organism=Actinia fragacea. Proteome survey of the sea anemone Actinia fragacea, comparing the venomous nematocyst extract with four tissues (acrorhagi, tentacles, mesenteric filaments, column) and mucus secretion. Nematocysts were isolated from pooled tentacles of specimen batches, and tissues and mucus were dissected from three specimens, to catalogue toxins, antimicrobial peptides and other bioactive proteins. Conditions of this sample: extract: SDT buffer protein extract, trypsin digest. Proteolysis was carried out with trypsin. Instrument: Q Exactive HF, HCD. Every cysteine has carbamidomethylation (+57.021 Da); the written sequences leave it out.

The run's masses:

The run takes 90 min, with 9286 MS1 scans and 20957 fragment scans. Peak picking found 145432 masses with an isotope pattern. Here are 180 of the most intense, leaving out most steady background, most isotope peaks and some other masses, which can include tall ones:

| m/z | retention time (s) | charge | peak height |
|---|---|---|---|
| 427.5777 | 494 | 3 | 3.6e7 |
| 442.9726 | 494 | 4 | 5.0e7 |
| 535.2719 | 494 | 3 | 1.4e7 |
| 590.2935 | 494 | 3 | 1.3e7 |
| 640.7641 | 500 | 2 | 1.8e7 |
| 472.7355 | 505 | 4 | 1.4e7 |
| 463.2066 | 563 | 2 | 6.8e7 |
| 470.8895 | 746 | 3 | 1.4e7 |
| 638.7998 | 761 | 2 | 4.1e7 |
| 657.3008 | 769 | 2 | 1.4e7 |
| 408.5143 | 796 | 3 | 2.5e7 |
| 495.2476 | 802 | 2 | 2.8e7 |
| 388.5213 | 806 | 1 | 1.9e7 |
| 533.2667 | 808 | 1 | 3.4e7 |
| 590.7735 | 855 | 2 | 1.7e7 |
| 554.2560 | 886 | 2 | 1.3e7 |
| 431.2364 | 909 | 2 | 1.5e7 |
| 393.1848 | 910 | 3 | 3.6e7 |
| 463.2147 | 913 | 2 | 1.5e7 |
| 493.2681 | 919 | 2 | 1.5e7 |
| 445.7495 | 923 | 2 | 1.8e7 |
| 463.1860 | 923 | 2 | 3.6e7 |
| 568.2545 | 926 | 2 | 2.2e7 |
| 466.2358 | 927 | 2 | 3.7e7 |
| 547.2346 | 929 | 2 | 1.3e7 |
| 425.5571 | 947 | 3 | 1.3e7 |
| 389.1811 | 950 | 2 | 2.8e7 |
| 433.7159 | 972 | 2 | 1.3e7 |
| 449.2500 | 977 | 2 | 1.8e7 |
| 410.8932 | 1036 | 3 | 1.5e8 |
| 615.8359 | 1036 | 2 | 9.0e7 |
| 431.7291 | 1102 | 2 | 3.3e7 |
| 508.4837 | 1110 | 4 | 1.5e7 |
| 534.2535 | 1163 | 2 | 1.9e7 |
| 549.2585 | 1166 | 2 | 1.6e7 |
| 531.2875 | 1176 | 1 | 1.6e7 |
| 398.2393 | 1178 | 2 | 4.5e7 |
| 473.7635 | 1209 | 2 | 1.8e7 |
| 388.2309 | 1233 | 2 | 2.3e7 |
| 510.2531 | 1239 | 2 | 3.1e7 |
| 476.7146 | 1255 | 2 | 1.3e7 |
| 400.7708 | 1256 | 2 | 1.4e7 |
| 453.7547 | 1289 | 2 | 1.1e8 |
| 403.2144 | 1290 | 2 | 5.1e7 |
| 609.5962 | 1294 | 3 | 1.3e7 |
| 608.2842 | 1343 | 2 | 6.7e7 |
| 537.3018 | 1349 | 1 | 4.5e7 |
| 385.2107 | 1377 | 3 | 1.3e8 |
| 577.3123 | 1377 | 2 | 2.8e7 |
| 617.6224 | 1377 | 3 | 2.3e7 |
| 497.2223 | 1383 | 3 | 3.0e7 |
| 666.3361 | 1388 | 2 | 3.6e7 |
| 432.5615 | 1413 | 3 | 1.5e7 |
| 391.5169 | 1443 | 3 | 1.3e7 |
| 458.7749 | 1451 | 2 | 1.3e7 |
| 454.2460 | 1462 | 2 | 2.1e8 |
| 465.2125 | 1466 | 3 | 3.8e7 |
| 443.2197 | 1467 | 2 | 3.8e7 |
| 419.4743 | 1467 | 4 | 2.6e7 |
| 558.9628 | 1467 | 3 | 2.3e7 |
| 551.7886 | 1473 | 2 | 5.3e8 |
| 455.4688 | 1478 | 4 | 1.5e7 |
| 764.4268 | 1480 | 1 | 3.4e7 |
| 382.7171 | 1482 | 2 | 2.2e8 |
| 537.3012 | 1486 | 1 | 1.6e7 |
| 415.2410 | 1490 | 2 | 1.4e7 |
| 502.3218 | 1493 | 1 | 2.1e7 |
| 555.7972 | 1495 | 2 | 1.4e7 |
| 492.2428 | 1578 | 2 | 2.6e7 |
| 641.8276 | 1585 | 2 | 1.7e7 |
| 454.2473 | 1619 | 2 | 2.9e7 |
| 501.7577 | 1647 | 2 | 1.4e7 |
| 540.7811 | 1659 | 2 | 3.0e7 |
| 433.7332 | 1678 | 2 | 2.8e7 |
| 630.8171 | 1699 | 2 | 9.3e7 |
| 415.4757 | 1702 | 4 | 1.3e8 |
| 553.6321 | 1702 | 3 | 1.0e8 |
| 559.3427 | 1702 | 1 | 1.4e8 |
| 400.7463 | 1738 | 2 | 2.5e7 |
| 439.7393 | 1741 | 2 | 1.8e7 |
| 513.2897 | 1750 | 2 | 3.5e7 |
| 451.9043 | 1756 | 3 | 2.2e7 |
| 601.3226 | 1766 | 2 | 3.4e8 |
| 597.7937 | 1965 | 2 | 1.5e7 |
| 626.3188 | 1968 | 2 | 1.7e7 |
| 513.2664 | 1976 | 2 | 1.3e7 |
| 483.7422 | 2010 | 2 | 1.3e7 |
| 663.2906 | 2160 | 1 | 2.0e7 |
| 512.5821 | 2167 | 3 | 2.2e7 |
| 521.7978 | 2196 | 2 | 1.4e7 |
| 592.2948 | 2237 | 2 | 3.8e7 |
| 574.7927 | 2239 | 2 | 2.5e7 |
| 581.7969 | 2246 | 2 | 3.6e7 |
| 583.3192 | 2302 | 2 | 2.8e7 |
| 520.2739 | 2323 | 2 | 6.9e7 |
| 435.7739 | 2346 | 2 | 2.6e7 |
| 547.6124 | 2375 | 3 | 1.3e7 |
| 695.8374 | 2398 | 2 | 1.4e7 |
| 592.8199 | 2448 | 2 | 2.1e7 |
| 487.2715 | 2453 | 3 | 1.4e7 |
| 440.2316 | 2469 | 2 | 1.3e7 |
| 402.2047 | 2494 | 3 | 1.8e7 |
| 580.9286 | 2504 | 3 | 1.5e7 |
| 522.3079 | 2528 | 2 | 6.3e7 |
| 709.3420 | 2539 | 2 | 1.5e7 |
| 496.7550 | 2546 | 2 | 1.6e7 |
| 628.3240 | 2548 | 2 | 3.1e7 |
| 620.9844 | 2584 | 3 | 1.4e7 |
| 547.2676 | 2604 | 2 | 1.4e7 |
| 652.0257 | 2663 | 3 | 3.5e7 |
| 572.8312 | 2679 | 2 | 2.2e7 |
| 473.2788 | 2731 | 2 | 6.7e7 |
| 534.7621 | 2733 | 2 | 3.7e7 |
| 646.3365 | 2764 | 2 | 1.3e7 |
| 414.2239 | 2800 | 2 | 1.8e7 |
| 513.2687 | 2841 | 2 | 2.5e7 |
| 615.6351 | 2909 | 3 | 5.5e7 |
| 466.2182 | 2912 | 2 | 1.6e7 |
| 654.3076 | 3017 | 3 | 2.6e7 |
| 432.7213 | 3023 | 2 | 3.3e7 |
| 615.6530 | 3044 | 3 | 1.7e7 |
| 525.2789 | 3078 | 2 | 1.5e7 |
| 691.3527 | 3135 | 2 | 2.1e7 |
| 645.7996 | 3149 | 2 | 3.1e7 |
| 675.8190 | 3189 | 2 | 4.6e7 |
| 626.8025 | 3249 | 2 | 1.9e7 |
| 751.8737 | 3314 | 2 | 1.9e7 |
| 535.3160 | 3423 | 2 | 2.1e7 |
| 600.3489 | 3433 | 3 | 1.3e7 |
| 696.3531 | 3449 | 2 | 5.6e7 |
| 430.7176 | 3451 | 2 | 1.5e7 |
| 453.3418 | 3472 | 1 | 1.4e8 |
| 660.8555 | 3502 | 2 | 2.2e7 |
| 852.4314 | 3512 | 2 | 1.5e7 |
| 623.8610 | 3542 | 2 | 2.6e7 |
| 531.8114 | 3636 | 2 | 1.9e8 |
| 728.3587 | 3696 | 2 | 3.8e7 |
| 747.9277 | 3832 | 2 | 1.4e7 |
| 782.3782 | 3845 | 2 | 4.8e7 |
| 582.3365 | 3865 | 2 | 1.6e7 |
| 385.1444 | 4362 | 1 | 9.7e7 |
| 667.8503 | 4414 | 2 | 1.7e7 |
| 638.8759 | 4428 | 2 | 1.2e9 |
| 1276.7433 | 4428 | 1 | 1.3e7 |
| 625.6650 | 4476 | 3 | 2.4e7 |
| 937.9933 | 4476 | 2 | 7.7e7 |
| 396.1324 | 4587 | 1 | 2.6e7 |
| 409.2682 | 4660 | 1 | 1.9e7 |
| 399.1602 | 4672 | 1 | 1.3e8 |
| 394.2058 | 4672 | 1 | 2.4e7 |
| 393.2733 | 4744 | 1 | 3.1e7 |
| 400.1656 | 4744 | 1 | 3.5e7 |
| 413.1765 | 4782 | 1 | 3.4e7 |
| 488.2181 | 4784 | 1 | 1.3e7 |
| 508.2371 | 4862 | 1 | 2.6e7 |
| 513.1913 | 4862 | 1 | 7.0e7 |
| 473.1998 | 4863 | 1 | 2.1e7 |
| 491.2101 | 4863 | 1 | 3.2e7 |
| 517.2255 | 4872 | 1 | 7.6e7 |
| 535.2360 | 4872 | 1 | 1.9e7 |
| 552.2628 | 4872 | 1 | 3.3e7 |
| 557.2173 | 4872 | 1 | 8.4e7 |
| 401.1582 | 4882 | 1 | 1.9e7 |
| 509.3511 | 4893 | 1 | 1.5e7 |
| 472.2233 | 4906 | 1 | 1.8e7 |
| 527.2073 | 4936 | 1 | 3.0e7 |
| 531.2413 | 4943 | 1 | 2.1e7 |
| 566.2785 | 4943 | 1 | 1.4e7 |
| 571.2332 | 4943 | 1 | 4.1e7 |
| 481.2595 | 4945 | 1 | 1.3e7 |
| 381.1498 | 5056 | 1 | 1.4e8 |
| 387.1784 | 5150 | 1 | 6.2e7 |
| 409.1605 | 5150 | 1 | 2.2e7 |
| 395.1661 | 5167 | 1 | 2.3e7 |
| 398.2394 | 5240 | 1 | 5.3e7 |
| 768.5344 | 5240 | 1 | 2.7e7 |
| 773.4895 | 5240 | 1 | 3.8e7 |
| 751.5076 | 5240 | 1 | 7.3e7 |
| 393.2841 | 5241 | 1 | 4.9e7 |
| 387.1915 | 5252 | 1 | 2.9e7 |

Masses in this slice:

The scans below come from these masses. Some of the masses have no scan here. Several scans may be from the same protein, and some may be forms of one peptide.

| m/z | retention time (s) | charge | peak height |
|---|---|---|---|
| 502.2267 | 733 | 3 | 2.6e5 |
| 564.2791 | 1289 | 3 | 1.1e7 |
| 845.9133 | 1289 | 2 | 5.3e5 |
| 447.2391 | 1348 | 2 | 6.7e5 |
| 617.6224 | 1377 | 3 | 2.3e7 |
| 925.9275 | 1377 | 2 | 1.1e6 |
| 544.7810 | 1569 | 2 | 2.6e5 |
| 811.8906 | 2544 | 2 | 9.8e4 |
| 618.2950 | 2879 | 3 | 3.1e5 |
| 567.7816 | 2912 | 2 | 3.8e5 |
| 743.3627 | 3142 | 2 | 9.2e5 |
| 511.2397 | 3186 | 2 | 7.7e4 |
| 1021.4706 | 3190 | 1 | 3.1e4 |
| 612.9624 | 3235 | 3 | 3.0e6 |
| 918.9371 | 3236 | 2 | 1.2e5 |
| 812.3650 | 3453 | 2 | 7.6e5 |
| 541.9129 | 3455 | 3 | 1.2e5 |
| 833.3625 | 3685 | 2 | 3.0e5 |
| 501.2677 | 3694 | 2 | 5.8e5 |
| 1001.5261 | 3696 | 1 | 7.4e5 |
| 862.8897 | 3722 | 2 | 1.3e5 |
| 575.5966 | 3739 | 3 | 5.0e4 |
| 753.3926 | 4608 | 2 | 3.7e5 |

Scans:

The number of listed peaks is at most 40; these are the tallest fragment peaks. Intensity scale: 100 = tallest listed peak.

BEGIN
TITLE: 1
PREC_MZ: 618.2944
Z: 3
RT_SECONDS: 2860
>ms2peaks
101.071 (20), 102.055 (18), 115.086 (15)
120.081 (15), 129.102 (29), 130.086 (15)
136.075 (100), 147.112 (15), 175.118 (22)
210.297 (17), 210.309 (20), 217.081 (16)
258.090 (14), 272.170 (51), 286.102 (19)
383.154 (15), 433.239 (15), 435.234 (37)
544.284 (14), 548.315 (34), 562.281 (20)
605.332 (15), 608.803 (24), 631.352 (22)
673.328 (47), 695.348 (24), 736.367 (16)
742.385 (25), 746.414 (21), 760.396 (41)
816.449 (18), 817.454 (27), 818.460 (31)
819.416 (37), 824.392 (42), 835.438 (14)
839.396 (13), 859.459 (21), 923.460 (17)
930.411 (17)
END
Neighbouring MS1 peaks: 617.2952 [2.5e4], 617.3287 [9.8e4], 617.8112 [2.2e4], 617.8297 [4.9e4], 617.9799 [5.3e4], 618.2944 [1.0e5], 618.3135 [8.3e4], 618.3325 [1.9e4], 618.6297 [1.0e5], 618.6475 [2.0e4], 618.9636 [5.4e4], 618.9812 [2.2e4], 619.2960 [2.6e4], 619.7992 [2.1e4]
Proposed peptide: KTAGWEPCVEM(ox)LYPR
Certainty: 0.99
Not ruled out: nothing close
Ions assigned: 102.055 immonium E | 136.075 immonium Y | 175.118 y1 | 258.090 internal PC | 272.170 y2 | 435.234 y3 | 544.284 b5 | 548.315 y4 | 631.352 y5-CH4SO | 673.328 b6 | 695.348 y5 | 760.396 y6-CH4SO | 824.392 y6 | 859.459 y7-CH4SO | 923.460 y7 | 930.411 b8

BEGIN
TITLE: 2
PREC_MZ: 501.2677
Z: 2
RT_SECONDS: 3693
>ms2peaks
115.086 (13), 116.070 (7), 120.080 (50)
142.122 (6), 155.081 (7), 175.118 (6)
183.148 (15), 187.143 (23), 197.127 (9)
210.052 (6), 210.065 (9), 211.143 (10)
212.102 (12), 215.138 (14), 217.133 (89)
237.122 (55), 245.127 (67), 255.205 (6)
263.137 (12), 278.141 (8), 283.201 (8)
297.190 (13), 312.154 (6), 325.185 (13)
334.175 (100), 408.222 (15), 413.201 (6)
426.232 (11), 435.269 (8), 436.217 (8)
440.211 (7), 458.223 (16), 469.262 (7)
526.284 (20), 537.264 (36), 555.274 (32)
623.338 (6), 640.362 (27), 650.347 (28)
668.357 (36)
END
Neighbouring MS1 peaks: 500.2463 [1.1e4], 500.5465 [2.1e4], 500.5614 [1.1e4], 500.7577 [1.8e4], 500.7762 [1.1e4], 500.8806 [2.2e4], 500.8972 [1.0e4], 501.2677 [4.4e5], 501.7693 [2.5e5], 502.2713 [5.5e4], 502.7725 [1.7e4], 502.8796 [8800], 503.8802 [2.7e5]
Proposed peptide: ITEGGPLPFA
Certainty: 0.99
Not ruled out: nothing close
Ions assigned: 120.080 immonium F | 155.081 internal GP | 183.148 internal PL-CO | 187.143 a2 | 197.127 b2-H2O | 211.143 internal PL | 212.102 internal GGP | 215.138 b2 | 217.133 internal PF-CO | 237.122 y2 | 245.127 internal PF | 325.185 internal GGPL | 334.175 y3 | 440.211 b5-H2O | 458.223 b5 | 537.264 b6-H2O | 555.274 b6 | 640.362 a7 | 650.347 b7-H2O | 668.357 b7

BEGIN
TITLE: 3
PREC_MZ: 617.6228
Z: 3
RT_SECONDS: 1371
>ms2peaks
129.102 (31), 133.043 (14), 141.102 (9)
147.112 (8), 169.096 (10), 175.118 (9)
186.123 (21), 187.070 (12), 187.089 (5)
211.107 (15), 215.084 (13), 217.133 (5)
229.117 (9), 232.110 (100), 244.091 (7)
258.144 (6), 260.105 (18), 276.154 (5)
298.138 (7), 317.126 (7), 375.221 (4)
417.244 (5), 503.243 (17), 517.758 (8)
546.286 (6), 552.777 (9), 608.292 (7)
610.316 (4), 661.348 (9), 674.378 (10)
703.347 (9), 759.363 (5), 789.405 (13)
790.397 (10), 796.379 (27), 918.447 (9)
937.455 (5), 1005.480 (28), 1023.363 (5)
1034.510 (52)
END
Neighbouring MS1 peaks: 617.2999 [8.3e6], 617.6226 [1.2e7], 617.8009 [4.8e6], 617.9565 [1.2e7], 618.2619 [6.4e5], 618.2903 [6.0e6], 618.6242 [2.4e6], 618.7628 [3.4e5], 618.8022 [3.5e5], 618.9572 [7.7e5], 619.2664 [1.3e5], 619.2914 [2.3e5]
Proposed peptide: CVGEGEGKPFEGTQVEK
Certainty: 0.99
Not ruled out: nothing close
Ions assigned: 129.102 y1-H2O | 133.043 a1 | 147.112 y1 | 186.123 internal GK | 187.070 internal GE | 211.107 internal VE-H2O | 229.117 internal VE | 232.110 a2 | 244.091 internal GEG | 258.144 y2-H2O | 260.105 b2 | 276.154 y2 | 317.126 b3 | 375.221 y3 | 517.758 y9++ | 610.316 y11++ | 661.348 y6 | 703.347 y13++ | 790.397 y7 | 796.379 y15++ | 937.455 y8 | 1034.510 y9

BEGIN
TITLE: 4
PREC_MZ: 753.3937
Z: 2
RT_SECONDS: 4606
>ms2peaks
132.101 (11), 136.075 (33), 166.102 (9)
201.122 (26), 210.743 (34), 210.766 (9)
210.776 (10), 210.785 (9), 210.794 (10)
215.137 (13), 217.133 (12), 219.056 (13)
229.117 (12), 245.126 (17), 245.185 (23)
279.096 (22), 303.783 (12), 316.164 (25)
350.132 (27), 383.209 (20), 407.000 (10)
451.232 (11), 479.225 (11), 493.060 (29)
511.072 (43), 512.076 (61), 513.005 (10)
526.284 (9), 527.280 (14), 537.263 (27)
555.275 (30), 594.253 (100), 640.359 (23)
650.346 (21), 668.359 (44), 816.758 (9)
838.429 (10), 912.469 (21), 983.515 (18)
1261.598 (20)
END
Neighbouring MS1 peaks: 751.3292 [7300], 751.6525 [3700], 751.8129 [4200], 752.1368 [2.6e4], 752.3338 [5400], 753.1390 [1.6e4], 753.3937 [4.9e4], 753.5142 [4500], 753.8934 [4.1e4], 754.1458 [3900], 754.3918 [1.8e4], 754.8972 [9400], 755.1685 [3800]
Compared with scan 2, the neutral mass is about 504.25 Da heavier. Shared peaks include that scan's b2, b6 and b7. Moved by the same mass: that scan's y3 to 838.429 (y7 here).
Proposed peptide: ITEGGPLPFAYDIL
Certainty: 0.99
Not ruled out: nothing close
Ions assigned: 132.101 y1 | 136.075 immonium Y | 215.137 b2 | 245.185 y2 | 316.164 internal PFA | 350.132 internal AYD | 479.225 internal PFAY | 527.280 a6 | 537.263 b6-H2O | 555.275 b6 | 594.253 internal PFAYD | 640.359 a7 | 650.346 b7-H2O | 668.359 b7 | 838.429 y7 | 912.469 b9 | 983.515 b10 | 1261.598 b12

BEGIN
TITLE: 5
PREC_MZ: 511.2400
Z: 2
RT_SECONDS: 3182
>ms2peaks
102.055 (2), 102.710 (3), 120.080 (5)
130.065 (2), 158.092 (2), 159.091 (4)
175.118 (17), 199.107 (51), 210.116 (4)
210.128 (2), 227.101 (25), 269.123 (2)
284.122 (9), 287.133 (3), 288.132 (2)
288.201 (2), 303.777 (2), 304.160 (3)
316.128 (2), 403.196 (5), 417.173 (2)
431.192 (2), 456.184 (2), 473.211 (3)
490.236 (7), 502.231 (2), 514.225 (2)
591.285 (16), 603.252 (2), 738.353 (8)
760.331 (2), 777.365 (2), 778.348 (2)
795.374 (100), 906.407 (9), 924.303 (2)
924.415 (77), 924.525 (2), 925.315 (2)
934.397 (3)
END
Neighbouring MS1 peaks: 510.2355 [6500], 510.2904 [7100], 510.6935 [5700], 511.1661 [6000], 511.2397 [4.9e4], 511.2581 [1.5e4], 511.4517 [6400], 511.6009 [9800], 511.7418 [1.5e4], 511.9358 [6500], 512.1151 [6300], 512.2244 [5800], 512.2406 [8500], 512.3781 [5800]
Proposed peptide: PEGFTWER
Certainty: 0.99
Not ruled out: nothing close
Ions assigned: 102.055 immonium E | 120.080 immonium F | 158.092 y1-NH3 | 159.091 immonium W | 175.118 y1 | 199.107 a2 | 227.101 b2 | 284.122 b3 | 287.133 y2-NH3 | 288.132 internal TW | 304.160 y2 | 316.128 internal WE | 403.196 a4 | 417.173 internal TWE | 431.192 b4 | 473.211 y3-NH3 | 490.236 y3 | 502.231 p-H2O++ | 514.225 b5-H2O | 591.285 y4 | 738.353 y5 | 777.365 y6-H2O | 778.348 y6-NH3 | 795.374 y6 | 906.407 y7-H2O | 924.415 y7

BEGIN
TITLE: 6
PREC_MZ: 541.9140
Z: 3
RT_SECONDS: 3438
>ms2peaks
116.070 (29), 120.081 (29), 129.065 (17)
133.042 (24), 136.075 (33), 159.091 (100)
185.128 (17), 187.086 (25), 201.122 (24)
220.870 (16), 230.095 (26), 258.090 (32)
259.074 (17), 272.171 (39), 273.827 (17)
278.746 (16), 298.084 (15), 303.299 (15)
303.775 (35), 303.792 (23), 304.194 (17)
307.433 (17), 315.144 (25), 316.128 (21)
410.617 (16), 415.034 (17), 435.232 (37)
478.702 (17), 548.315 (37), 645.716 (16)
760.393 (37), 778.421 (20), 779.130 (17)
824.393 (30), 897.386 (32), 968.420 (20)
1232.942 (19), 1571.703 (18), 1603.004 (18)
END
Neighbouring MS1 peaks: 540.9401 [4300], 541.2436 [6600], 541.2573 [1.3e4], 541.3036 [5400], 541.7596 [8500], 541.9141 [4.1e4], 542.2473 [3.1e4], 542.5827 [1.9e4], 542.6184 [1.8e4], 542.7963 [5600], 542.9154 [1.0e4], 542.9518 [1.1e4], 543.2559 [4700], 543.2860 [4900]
Against scan 1, this peptide measures about 229.14 Da lighter. Recurring here: that scan's y2, y3, y4 and y6. Moved by the same mass: scan 1's b5 to 315.144 (b3 here).
Proposed peptide: AGWEPCVEM(ox)LYPR
Certainty: 0.99
Not ruled out: nothing close
Ions assigned: 129.065 b2 | 133.042 immonium C(cam) | 136.075 immonium Y | 159.091 immonium W | 272.171 y2 | 315.144 b3 | 435.232 y3 | 548.315 y4 | 760.393 y6-CH4SO | 824.393 y6

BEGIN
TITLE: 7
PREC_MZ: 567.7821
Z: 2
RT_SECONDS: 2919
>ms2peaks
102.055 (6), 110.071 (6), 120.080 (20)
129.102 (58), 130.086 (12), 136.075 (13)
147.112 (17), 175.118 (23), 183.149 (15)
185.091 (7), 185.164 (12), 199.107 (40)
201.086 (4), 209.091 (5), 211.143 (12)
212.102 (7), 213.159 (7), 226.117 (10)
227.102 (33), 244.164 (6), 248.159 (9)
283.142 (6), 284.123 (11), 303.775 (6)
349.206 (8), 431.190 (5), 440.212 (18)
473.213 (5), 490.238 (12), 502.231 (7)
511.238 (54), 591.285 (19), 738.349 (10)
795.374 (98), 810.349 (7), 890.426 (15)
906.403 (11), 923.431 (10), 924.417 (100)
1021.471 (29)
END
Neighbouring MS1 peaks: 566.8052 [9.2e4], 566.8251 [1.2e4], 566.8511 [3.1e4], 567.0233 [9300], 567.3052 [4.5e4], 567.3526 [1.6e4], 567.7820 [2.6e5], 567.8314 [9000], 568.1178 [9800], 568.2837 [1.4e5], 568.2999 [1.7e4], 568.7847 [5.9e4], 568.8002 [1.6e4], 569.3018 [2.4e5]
Against scan 5, this peptide measures about 113.08 Da heavier. Shared peaks include scan 5's y1, y3, y4, y5, y6 and y7.
Proposed peptide: LPEGFTWER
Certainty: 0.99
Not ruled out: nothing close
Ions assigned: 102.055 immonium E | 120.080 immonium F | 175.118 y1 | 183.149 a2 | 199.107 internal PE-CO | 209.091 internal PE-H2O | 211.143 b2 | 227.102 internal PE | 284.123 internal PEG | 431.190 internal PEGF | 473.213 y3-NH3 | 490.238 y3 | 502.231 y8-H2O++ | 511.238 y8++ | 591.285 y4 | 738.349 y5 | 795.374 y6 | 906.403 y7-H2O | 924.417 y7 | 1021.471 y8

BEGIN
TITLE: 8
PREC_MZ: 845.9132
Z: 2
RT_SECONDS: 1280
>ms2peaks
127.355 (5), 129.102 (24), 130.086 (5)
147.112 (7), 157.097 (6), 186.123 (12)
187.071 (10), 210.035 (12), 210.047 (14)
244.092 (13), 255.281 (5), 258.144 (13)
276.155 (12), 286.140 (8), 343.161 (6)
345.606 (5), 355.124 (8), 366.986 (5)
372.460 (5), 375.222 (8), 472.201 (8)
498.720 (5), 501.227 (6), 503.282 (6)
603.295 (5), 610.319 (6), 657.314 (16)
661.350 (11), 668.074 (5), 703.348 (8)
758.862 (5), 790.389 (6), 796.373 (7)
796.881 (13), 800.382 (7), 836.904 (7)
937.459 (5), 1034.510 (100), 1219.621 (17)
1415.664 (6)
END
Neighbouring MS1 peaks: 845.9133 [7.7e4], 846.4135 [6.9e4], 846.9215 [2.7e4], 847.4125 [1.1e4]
Against scan 3, the neutral mass is about 160.03 Da lighter. Shared peaks include that scan's y3, y6, y7, y8, y9, y11++, y13++ and y15++. Shifted by that mass: that scan's b3 to 157.097 (b2 here).
Proposed peptide: VGEGEGKPFEGTQVEK
Certainty: 0.99
Not ruled out: nothing close
Ions assigned: 129.102 a2 | 130.086 y1-NH3 | 147.112 y1 | 157.097 b2 | 186.123 internal GK | 187.071 internal GE | 244.092 internal GEG | 258.144 a3 | 276.155 y2 | 286.140 b3 | 343.161 b4 | 375.222 y3 | 472.201 b5 | 503.282 y4 | 610.319 y11++ | 657.314 b7 | 661.350 y6 | 703.348 y13++ | 758.862 y14-H2O++ | 790.389 y7 | 796.373 y15++ | 796.881 y15++ isotope | 836.904 p-H2O++ | 937.459 y8 | 1034.510 y9 | 1219.621 y11 | 1415.664 b14

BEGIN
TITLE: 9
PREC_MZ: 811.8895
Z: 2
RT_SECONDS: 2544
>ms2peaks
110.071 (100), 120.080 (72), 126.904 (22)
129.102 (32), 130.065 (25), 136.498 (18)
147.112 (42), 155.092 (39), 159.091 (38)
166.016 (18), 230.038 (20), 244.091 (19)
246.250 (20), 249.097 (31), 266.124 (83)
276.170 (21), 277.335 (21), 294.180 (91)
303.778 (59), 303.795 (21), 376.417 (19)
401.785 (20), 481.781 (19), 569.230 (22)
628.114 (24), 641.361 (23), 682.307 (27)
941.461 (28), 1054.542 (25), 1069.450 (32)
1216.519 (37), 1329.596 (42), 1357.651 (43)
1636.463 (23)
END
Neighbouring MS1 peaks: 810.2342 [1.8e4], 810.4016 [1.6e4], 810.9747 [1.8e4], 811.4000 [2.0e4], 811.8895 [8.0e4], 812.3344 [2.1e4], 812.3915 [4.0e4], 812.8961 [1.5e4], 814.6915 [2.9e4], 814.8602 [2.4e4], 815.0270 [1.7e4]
Proposed peptide: HQDTSIQGDSFIFK
Certainty: 0.99
Not ruled out: nothing close
Ions assigned: 110.071 immonium H | 120.080 immonium F | 129.102 y1-H2O | 147.112 y1 | 244.091 internal QD | 249.097 b2-NH3 | 266.124 b2 | 276.170 y2-H2O | 294.180 y2 | 569.230 b5 | 641.361 y5 | 682.307 b6 | 941.461 y8 | 1054.542 y9 | 1069.450 b10 | 1216.519 b11 | 1329.596 b12 | 1357.651 y12

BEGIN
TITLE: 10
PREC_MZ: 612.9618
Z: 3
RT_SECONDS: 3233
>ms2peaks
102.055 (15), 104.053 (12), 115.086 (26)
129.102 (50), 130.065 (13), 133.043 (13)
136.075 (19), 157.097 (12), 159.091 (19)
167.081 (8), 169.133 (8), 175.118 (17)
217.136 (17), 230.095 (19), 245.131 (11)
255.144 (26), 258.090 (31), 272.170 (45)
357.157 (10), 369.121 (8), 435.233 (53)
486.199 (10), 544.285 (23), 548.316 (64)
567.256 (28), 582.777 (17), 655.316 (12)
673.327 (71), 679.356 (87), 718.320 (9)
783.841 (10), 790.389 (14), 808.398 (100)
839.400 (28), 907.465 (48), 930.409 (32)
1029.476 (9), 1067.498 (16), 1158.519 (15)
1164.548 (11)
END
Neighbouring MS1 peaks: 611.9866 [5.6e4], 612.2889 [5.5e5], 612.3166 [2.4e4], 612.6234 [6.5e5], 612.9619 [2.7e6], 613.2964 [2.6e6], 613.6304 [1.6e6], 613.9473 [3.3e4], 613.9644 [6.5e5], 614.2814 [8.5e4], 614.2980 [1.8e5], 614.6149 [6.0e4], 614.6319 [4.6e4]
Against scan 1, this peptide measures about 16.00 Da lighter. Recurring here: scan 1's b5, b6, b8, y1, y2, y3 and y4. Moved by the same mass: scan 1's y5 to 679.356, y6 to 808.398, y7 to 907.465.
Proposed peptide: KTAGWEPCVEMLYPR
Certainty: 0.99
Not ruled out: nothing close
Ions assigned: 102.055 immonium E | 104.053 immonium M | 133.043 immonium C(cam) | 136.075 immonium Y | 159.091 immonium W | 175.118 y1 | 217.136 internal ML-CO | 230.095 internal PC-CO | 245.131 internal ML | 255.144 y2-NH3 | 258.090 internal PC | 272.170 y2 | 357.157 internal PCV | 435.233 y3 | 486.199 internal EPCV | 544.285 b5 | 548.316 y4 | 582.777 y9++ | 655.316 b6-H2O | 673.327 b6 | 679.356 y5 | 790.389 y6-H2O | 808.398 y6 | 907.465 y7 | 930.409 b8 | 1029.476 b9 | 1067.498 y8 | 1158.519 b10 | 1164.548 y9

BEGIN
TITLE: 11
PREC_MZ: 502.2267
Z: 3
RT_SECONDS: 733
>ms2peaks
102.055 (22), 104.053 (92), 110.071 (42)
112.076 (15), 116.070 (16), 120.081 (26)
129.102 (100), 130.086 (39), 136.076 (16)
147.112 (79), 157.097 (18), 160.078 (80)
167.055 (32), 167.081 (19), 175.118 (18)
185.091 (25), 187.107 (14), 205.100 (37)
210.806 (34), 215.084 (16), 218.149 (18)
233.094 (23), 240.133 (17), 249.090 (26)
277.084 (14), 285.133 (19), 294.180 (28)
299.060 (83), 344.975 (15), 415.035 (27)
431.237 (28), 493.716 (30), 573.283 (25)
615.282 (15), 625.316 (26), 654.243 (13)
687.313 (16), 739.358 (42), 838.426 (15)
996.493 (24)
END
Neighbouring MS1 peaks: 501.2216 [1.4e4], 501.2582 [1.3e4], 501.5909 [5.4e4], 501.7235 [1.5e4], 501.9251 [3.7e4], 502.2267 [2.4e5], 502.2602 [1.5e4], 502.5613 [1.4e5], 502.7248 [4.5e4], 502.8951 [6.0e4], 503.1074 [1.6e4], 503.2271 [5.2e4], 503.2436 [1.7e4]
Proposed peptide: MTM(ox)EGTVNGHHFK
Certainty: 0.98
Not ruled out: nothing close
Ions assigned: 102.055 immonium E | 104.053 immonium M | 110.071 immonium H | 120.081 immonium F | 129.102 y1-H2O | 130.086 y1-NH3 | 147.112 y1 | 205.100 a2 | 215.084 b2-H2O | 233.094 b2 | 249.090 internal TM(ox) | 277.084 internal M(ox)E | 285.133 internal HF | 294.180 y2 | 431.237 y3 | 625.316 y5 | 687.313 y12++ | 739.358 y6 | 838.426 y7 | 996.493 y9

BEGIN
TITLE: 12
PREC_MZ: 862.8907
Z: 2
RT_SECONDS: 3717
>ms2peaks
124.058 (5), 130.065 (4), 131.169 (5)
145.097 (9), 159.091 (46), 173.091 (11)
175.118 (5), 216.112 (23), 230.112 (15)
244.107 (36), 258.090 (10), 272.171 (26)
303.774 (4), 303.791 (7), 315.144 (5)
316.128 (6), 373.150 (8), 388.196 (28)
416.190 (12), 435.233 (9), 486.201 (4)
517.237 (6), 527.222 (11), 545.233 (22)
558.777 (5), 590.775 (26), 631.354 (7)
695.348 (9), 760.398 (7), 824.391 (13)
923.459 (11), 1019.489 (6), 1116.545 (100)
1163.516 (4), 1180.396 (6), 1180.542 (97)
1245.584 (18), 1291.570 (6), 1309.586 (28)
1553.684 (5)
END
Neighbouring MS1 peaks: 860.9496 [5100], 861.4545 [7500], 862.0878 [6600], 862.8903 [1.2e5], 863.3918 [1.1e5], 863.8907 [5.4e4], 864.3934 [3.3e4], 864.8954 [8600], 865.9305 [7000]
Compared with scan 6, this peptide measures about 101.05 Da heavier. Recurring here: scan 6's y2, y3 and y6. Moved by the same mass: that scan's b2 to 230.112 (b3 here), b3 to 416.190 (b4 here).
Proposed peptide: TAGWEPCVEM(ox)LYPR
Certainty: 0.99
Not ruled out: nothing close
Ions assigned: 145.097 a2 | 159.091 immonium W | 173.091 b2 | 175.118 y1 | 216.112 internal GW-CO | 230.112 b3 | 244.107 internal GW | 258.090 internal PC | 272.171 y2 | 315.144 internal AGW | 316.128 internal WE | 373.150 internal GWE | 388.196 a4 | 416.190 b4 | 435.233 y3 | 486.201 internal EPCV | 517.237 a5 | 527.222 b5-H2O | 545.233 b5 | 558.777 y9-CH4SO++ | 590.775 y9++ | 631.354 y5-CH4SO | 695.348 y5 | 760.398 y6-CH4SO | 824.391 y6 | 923.459 y7 | 1019.489 y8-CH4SO | 1116.545 y9-CH4SO | 1163.516 y9-NH3 | 1180.542 y9 | 1245.584 y10-CH4SO | 1291.570 y10-H2O | 1309.586 y10

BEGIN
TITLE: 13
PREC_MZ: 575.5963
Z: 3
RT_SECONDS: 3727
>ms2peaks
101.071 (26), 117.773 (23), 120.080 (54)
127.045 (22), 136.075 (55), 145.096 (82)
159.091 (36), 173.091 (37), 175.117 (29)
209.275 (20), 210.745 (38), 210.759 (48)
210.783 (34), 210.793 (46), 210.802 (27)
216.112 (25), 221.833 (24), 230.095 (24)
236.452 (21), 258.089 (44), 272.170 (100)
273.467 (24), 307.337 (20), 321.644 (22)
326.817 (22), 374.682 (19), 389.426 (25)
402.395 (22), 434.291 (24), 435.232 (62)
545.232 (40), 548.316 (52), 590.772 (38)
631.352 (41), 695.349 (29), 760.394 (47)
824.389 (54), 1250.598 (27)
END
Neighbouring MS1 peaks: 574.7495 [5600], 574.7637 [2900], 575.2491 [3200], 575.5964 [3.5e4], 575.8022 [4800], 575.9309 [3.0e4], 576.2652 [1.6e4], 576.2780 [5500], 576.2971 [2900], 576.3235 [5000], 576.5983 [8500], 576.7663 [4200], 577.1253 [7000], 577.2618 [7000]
The same neutral mass as scan 12, in a different charge state and at about the same time. The peaks in common include that scan's b2, b5, y1, y2, y3, y5, y6 and y9++.
Proposed peptide: TAGWEPCVEM(ox)LYPR
Certainty: 0.99
Not ruled out: nothing close
Ions assigned: 136.075 immonium Y | 145.096 a2 | 159.091 immonium W | 173.091 b2 | 175.117 y1 | 230.095 internal PC-CO | 258.089 internal PC | 272.170 y2 | 435.232 y3 | 545.232 b5 | 548.316 y4 | 590.772 y9++ | 631.352 y5-CH4SO | 695.349 y5 | 760.394 y6-CH4SO | 824.389 y6

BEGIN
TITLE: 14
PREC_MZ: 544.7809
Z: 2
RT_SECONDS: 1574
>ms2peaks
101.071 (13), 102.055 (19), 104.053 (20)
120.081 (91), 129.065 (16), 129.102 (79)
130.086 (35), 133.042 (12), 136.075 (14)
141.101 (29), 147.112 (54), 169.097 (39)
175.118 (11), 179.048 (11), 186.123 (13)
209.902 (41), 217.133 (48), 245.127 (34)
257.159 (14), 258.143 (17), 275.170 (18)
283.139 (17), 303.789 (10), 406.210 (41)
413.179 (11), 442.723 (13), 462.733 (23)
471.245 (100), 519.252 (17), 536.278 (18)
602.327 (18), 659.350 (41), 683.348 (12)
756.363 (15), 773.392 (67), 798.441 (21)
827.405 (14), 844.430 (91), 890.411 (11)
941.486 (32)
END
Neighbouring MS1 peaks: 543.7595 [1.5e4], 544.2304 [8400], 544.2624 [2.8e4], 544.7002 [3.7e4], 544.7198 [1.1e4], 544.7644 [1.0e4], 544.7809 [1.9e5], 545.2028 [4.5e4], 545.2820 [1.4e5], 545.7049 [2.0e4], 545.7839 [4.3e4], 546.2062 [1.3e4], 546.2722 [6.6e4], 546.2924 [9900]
Proposed peptide: FPANGPVMQK
Certainty: 0.99
Not ruled out: nothing close
Ions assigned: 101.071 immonium Q | 104.053 immonium M | 120.081 immonium F | 129.102 y1-H2O | 130.086 y1-NH3 | 141.101 internal PA-CO | 147.112 y1 | 169.097 internal PA | 217.133 a2 | 245.127 b2 | 257.159 y2-H2O | 258.143 y2-NH3 | 275.170 y2 | 283.139 internal PAN | 406.210 y3 | 413.179 b4-NH3 | 462.733 y9-NH3++ | 471.245 y9++ | 536.278 internal PANGPV | 602.327 y5 | 659.350 y6 | 683.348 b7 | 756.363 y7-NH3 | 773.392 y7 | 827.405 y8-NH3 | 844.430 y8 | 941.486 y9

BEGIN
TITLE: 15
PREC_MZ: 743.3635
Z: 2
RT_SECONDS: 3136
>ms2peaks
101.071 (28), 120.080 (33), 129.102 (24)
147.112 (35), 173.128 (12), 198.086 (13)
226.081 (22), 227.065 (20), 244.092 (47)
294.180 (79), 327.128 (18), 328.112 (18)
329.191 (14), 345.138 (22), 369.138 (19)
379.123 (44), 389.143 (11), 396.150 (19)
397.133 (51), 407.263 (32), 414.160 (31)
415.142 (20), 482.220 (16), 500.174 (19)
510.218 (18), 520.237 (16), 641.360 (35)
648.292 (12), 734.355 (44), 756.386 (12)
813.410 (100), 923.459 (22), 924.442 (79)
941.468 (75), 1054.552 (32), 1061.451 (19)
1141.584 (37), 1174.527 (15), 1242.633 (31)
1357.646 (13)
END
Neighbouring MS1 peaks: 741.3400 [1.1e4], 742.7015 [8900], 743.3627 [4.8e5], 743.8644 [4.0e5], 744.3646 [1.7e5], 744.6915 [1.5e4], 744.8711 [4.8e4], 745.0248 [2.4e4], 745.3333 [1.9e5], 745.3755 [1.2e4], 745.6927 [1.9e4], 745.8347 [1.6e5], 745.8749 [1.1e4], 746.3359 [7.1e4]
Against scan 9, the neutral mass is about 137.05 Da lighter. Recurring here: scan 9's y1, y2, y5, y8, y9 and y12.
Proposed peptide: QDTSIQGDSFIFK
Certainty: 0.99
Not ruled out: nothing close
Ions assigned: 101.071 a1 | 120.080 immonium F | 129.102 y1-H2O | 147.112 y1 | 226.081 b2-H2O | 227.065 b2-NH3 | 244.092 b2 | 294.180 y2 | 327.128 b3-H2O | 328.112 b3-NH3 | 345.138 b3 | 407.263 y3 | 414.160 b4-H2O | 415.142 b4-NH3 | 641.360 y5 | 734.355 p-H2O++ | 756.386 y6 | 813.410 y7 | 923.459 y8-H2O | 924.442 y8-NH3 | 941.468 y8 | 1054.552 y9 | 1061.451 b10-H2O | 1141.584 y10 | 1174.527 b11-H2O | 1242.633 y11 | 1357.646 y12

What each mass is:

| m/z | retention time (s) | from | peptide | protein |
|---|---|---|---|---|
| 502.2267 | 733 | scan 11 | MTM(ox)EGTVNGHHFK | Blue chromoprotein 2 (A0A1D7XF02) |
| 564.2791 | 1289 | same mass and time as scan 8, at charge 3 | VGEGEGKPFEGTQVEK | Blue chromoprotein 2 (A0A1D7XF02) |
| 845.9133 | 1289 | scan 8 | VGEGEGKPFEGTQVEK | Blue chromoprotein 2 (A0A1D7XF02) |
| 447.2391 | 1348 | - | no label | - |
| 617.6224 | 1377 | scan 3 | CVGEGEGKPFEGTQVEK | Blue chromoprotein 2 (A0A1D7XF02) |
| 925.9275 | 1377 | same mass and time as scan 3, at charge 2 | CVGEGEGKPFEGTQVEK | Blue chromoprotein 2 (A0A1D7XF02) |
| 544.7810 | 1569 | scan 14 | FPANGPVMQK | Blue chromoprotein 2 (A0A1D7XF02) |
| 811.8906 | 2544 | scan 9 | HQDTSIQGDSFIFK | Blue chromoprotein 2 (A0A1D7XF02) |
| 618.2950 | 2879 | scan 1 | KTAGWEPCVEM(ox)LYPR | Blue chromoprotein 2 (A0A1D7XF02) |
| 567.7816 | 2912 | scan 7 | LPEGFTWER | Blue chromoprotein 2 (A0A1D7XF02) |
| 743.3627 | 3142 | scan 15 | QDTSIQGDSFIFK | Blue chromoprotein 2 (A0A1D7XF02) |
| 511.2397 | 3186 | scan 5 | PEGFTWER | Blue chromoprotein 2 (A0A1D7XF02) |
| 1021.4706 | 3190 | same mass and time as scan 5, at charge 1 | PEGFTWER | Blue chromoprotein 2 (A0A1D7XF02) |
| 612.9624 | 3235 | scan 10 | KTAGWEPCVEMLYPR | Blue chromoprotein 2 (A0A1D7XF02) |
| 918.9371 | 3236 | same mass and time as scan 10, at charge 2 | KTAGWEPCVEMLYPR | Blue chromoprotein 2 (A0A1D7XF02) |
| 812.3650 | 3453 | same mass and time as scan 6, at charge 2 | AGWEPCVEM(ox)LYPR | Blue chromoprotein 2 (A0A1D7XF02) |
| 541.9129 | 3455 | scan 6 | AGWEPCVEM(ox)LYPR | Blue chromoprotein 2 (A0A1D7XF02) |
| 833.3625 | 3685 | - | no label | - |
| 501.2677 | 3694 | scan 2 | ITEGGPLPFA | Blue chromoprotein 2 (A0A1D7XF02) |
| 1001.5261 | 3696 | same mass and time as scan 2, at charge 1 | ITEGGPLPFA | Blue chromoprotein 2 (A0A1D7XF02) |
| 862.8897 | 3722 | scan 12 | TAGWEPCVEM(ox)LYPR | Blue chromoprotein 2 (A0A1D7XF02) |
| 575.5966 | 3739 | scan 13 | TAGWEPCVEM(ox)LYPR | Blue chromoprotein 2 (A0A1D7XF02) |
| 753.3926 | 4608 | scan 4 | ITEGGPLPFAYDIL | Blue chromoprotein 2 (A0A1D7XF02) |

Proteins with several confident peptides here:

- Scans 1, 2, 3, 4, 5, 6, 7, 8, 9, 10, 11, 12, 13, 14 and 15: 13 peptides of Blue chromoprotein 2 (A0A1D7XF02, Actinia tenebrosa). These scans cover residues 13-42, 45-58, 84-92, 105-118 and 126-150 of its 232 residues.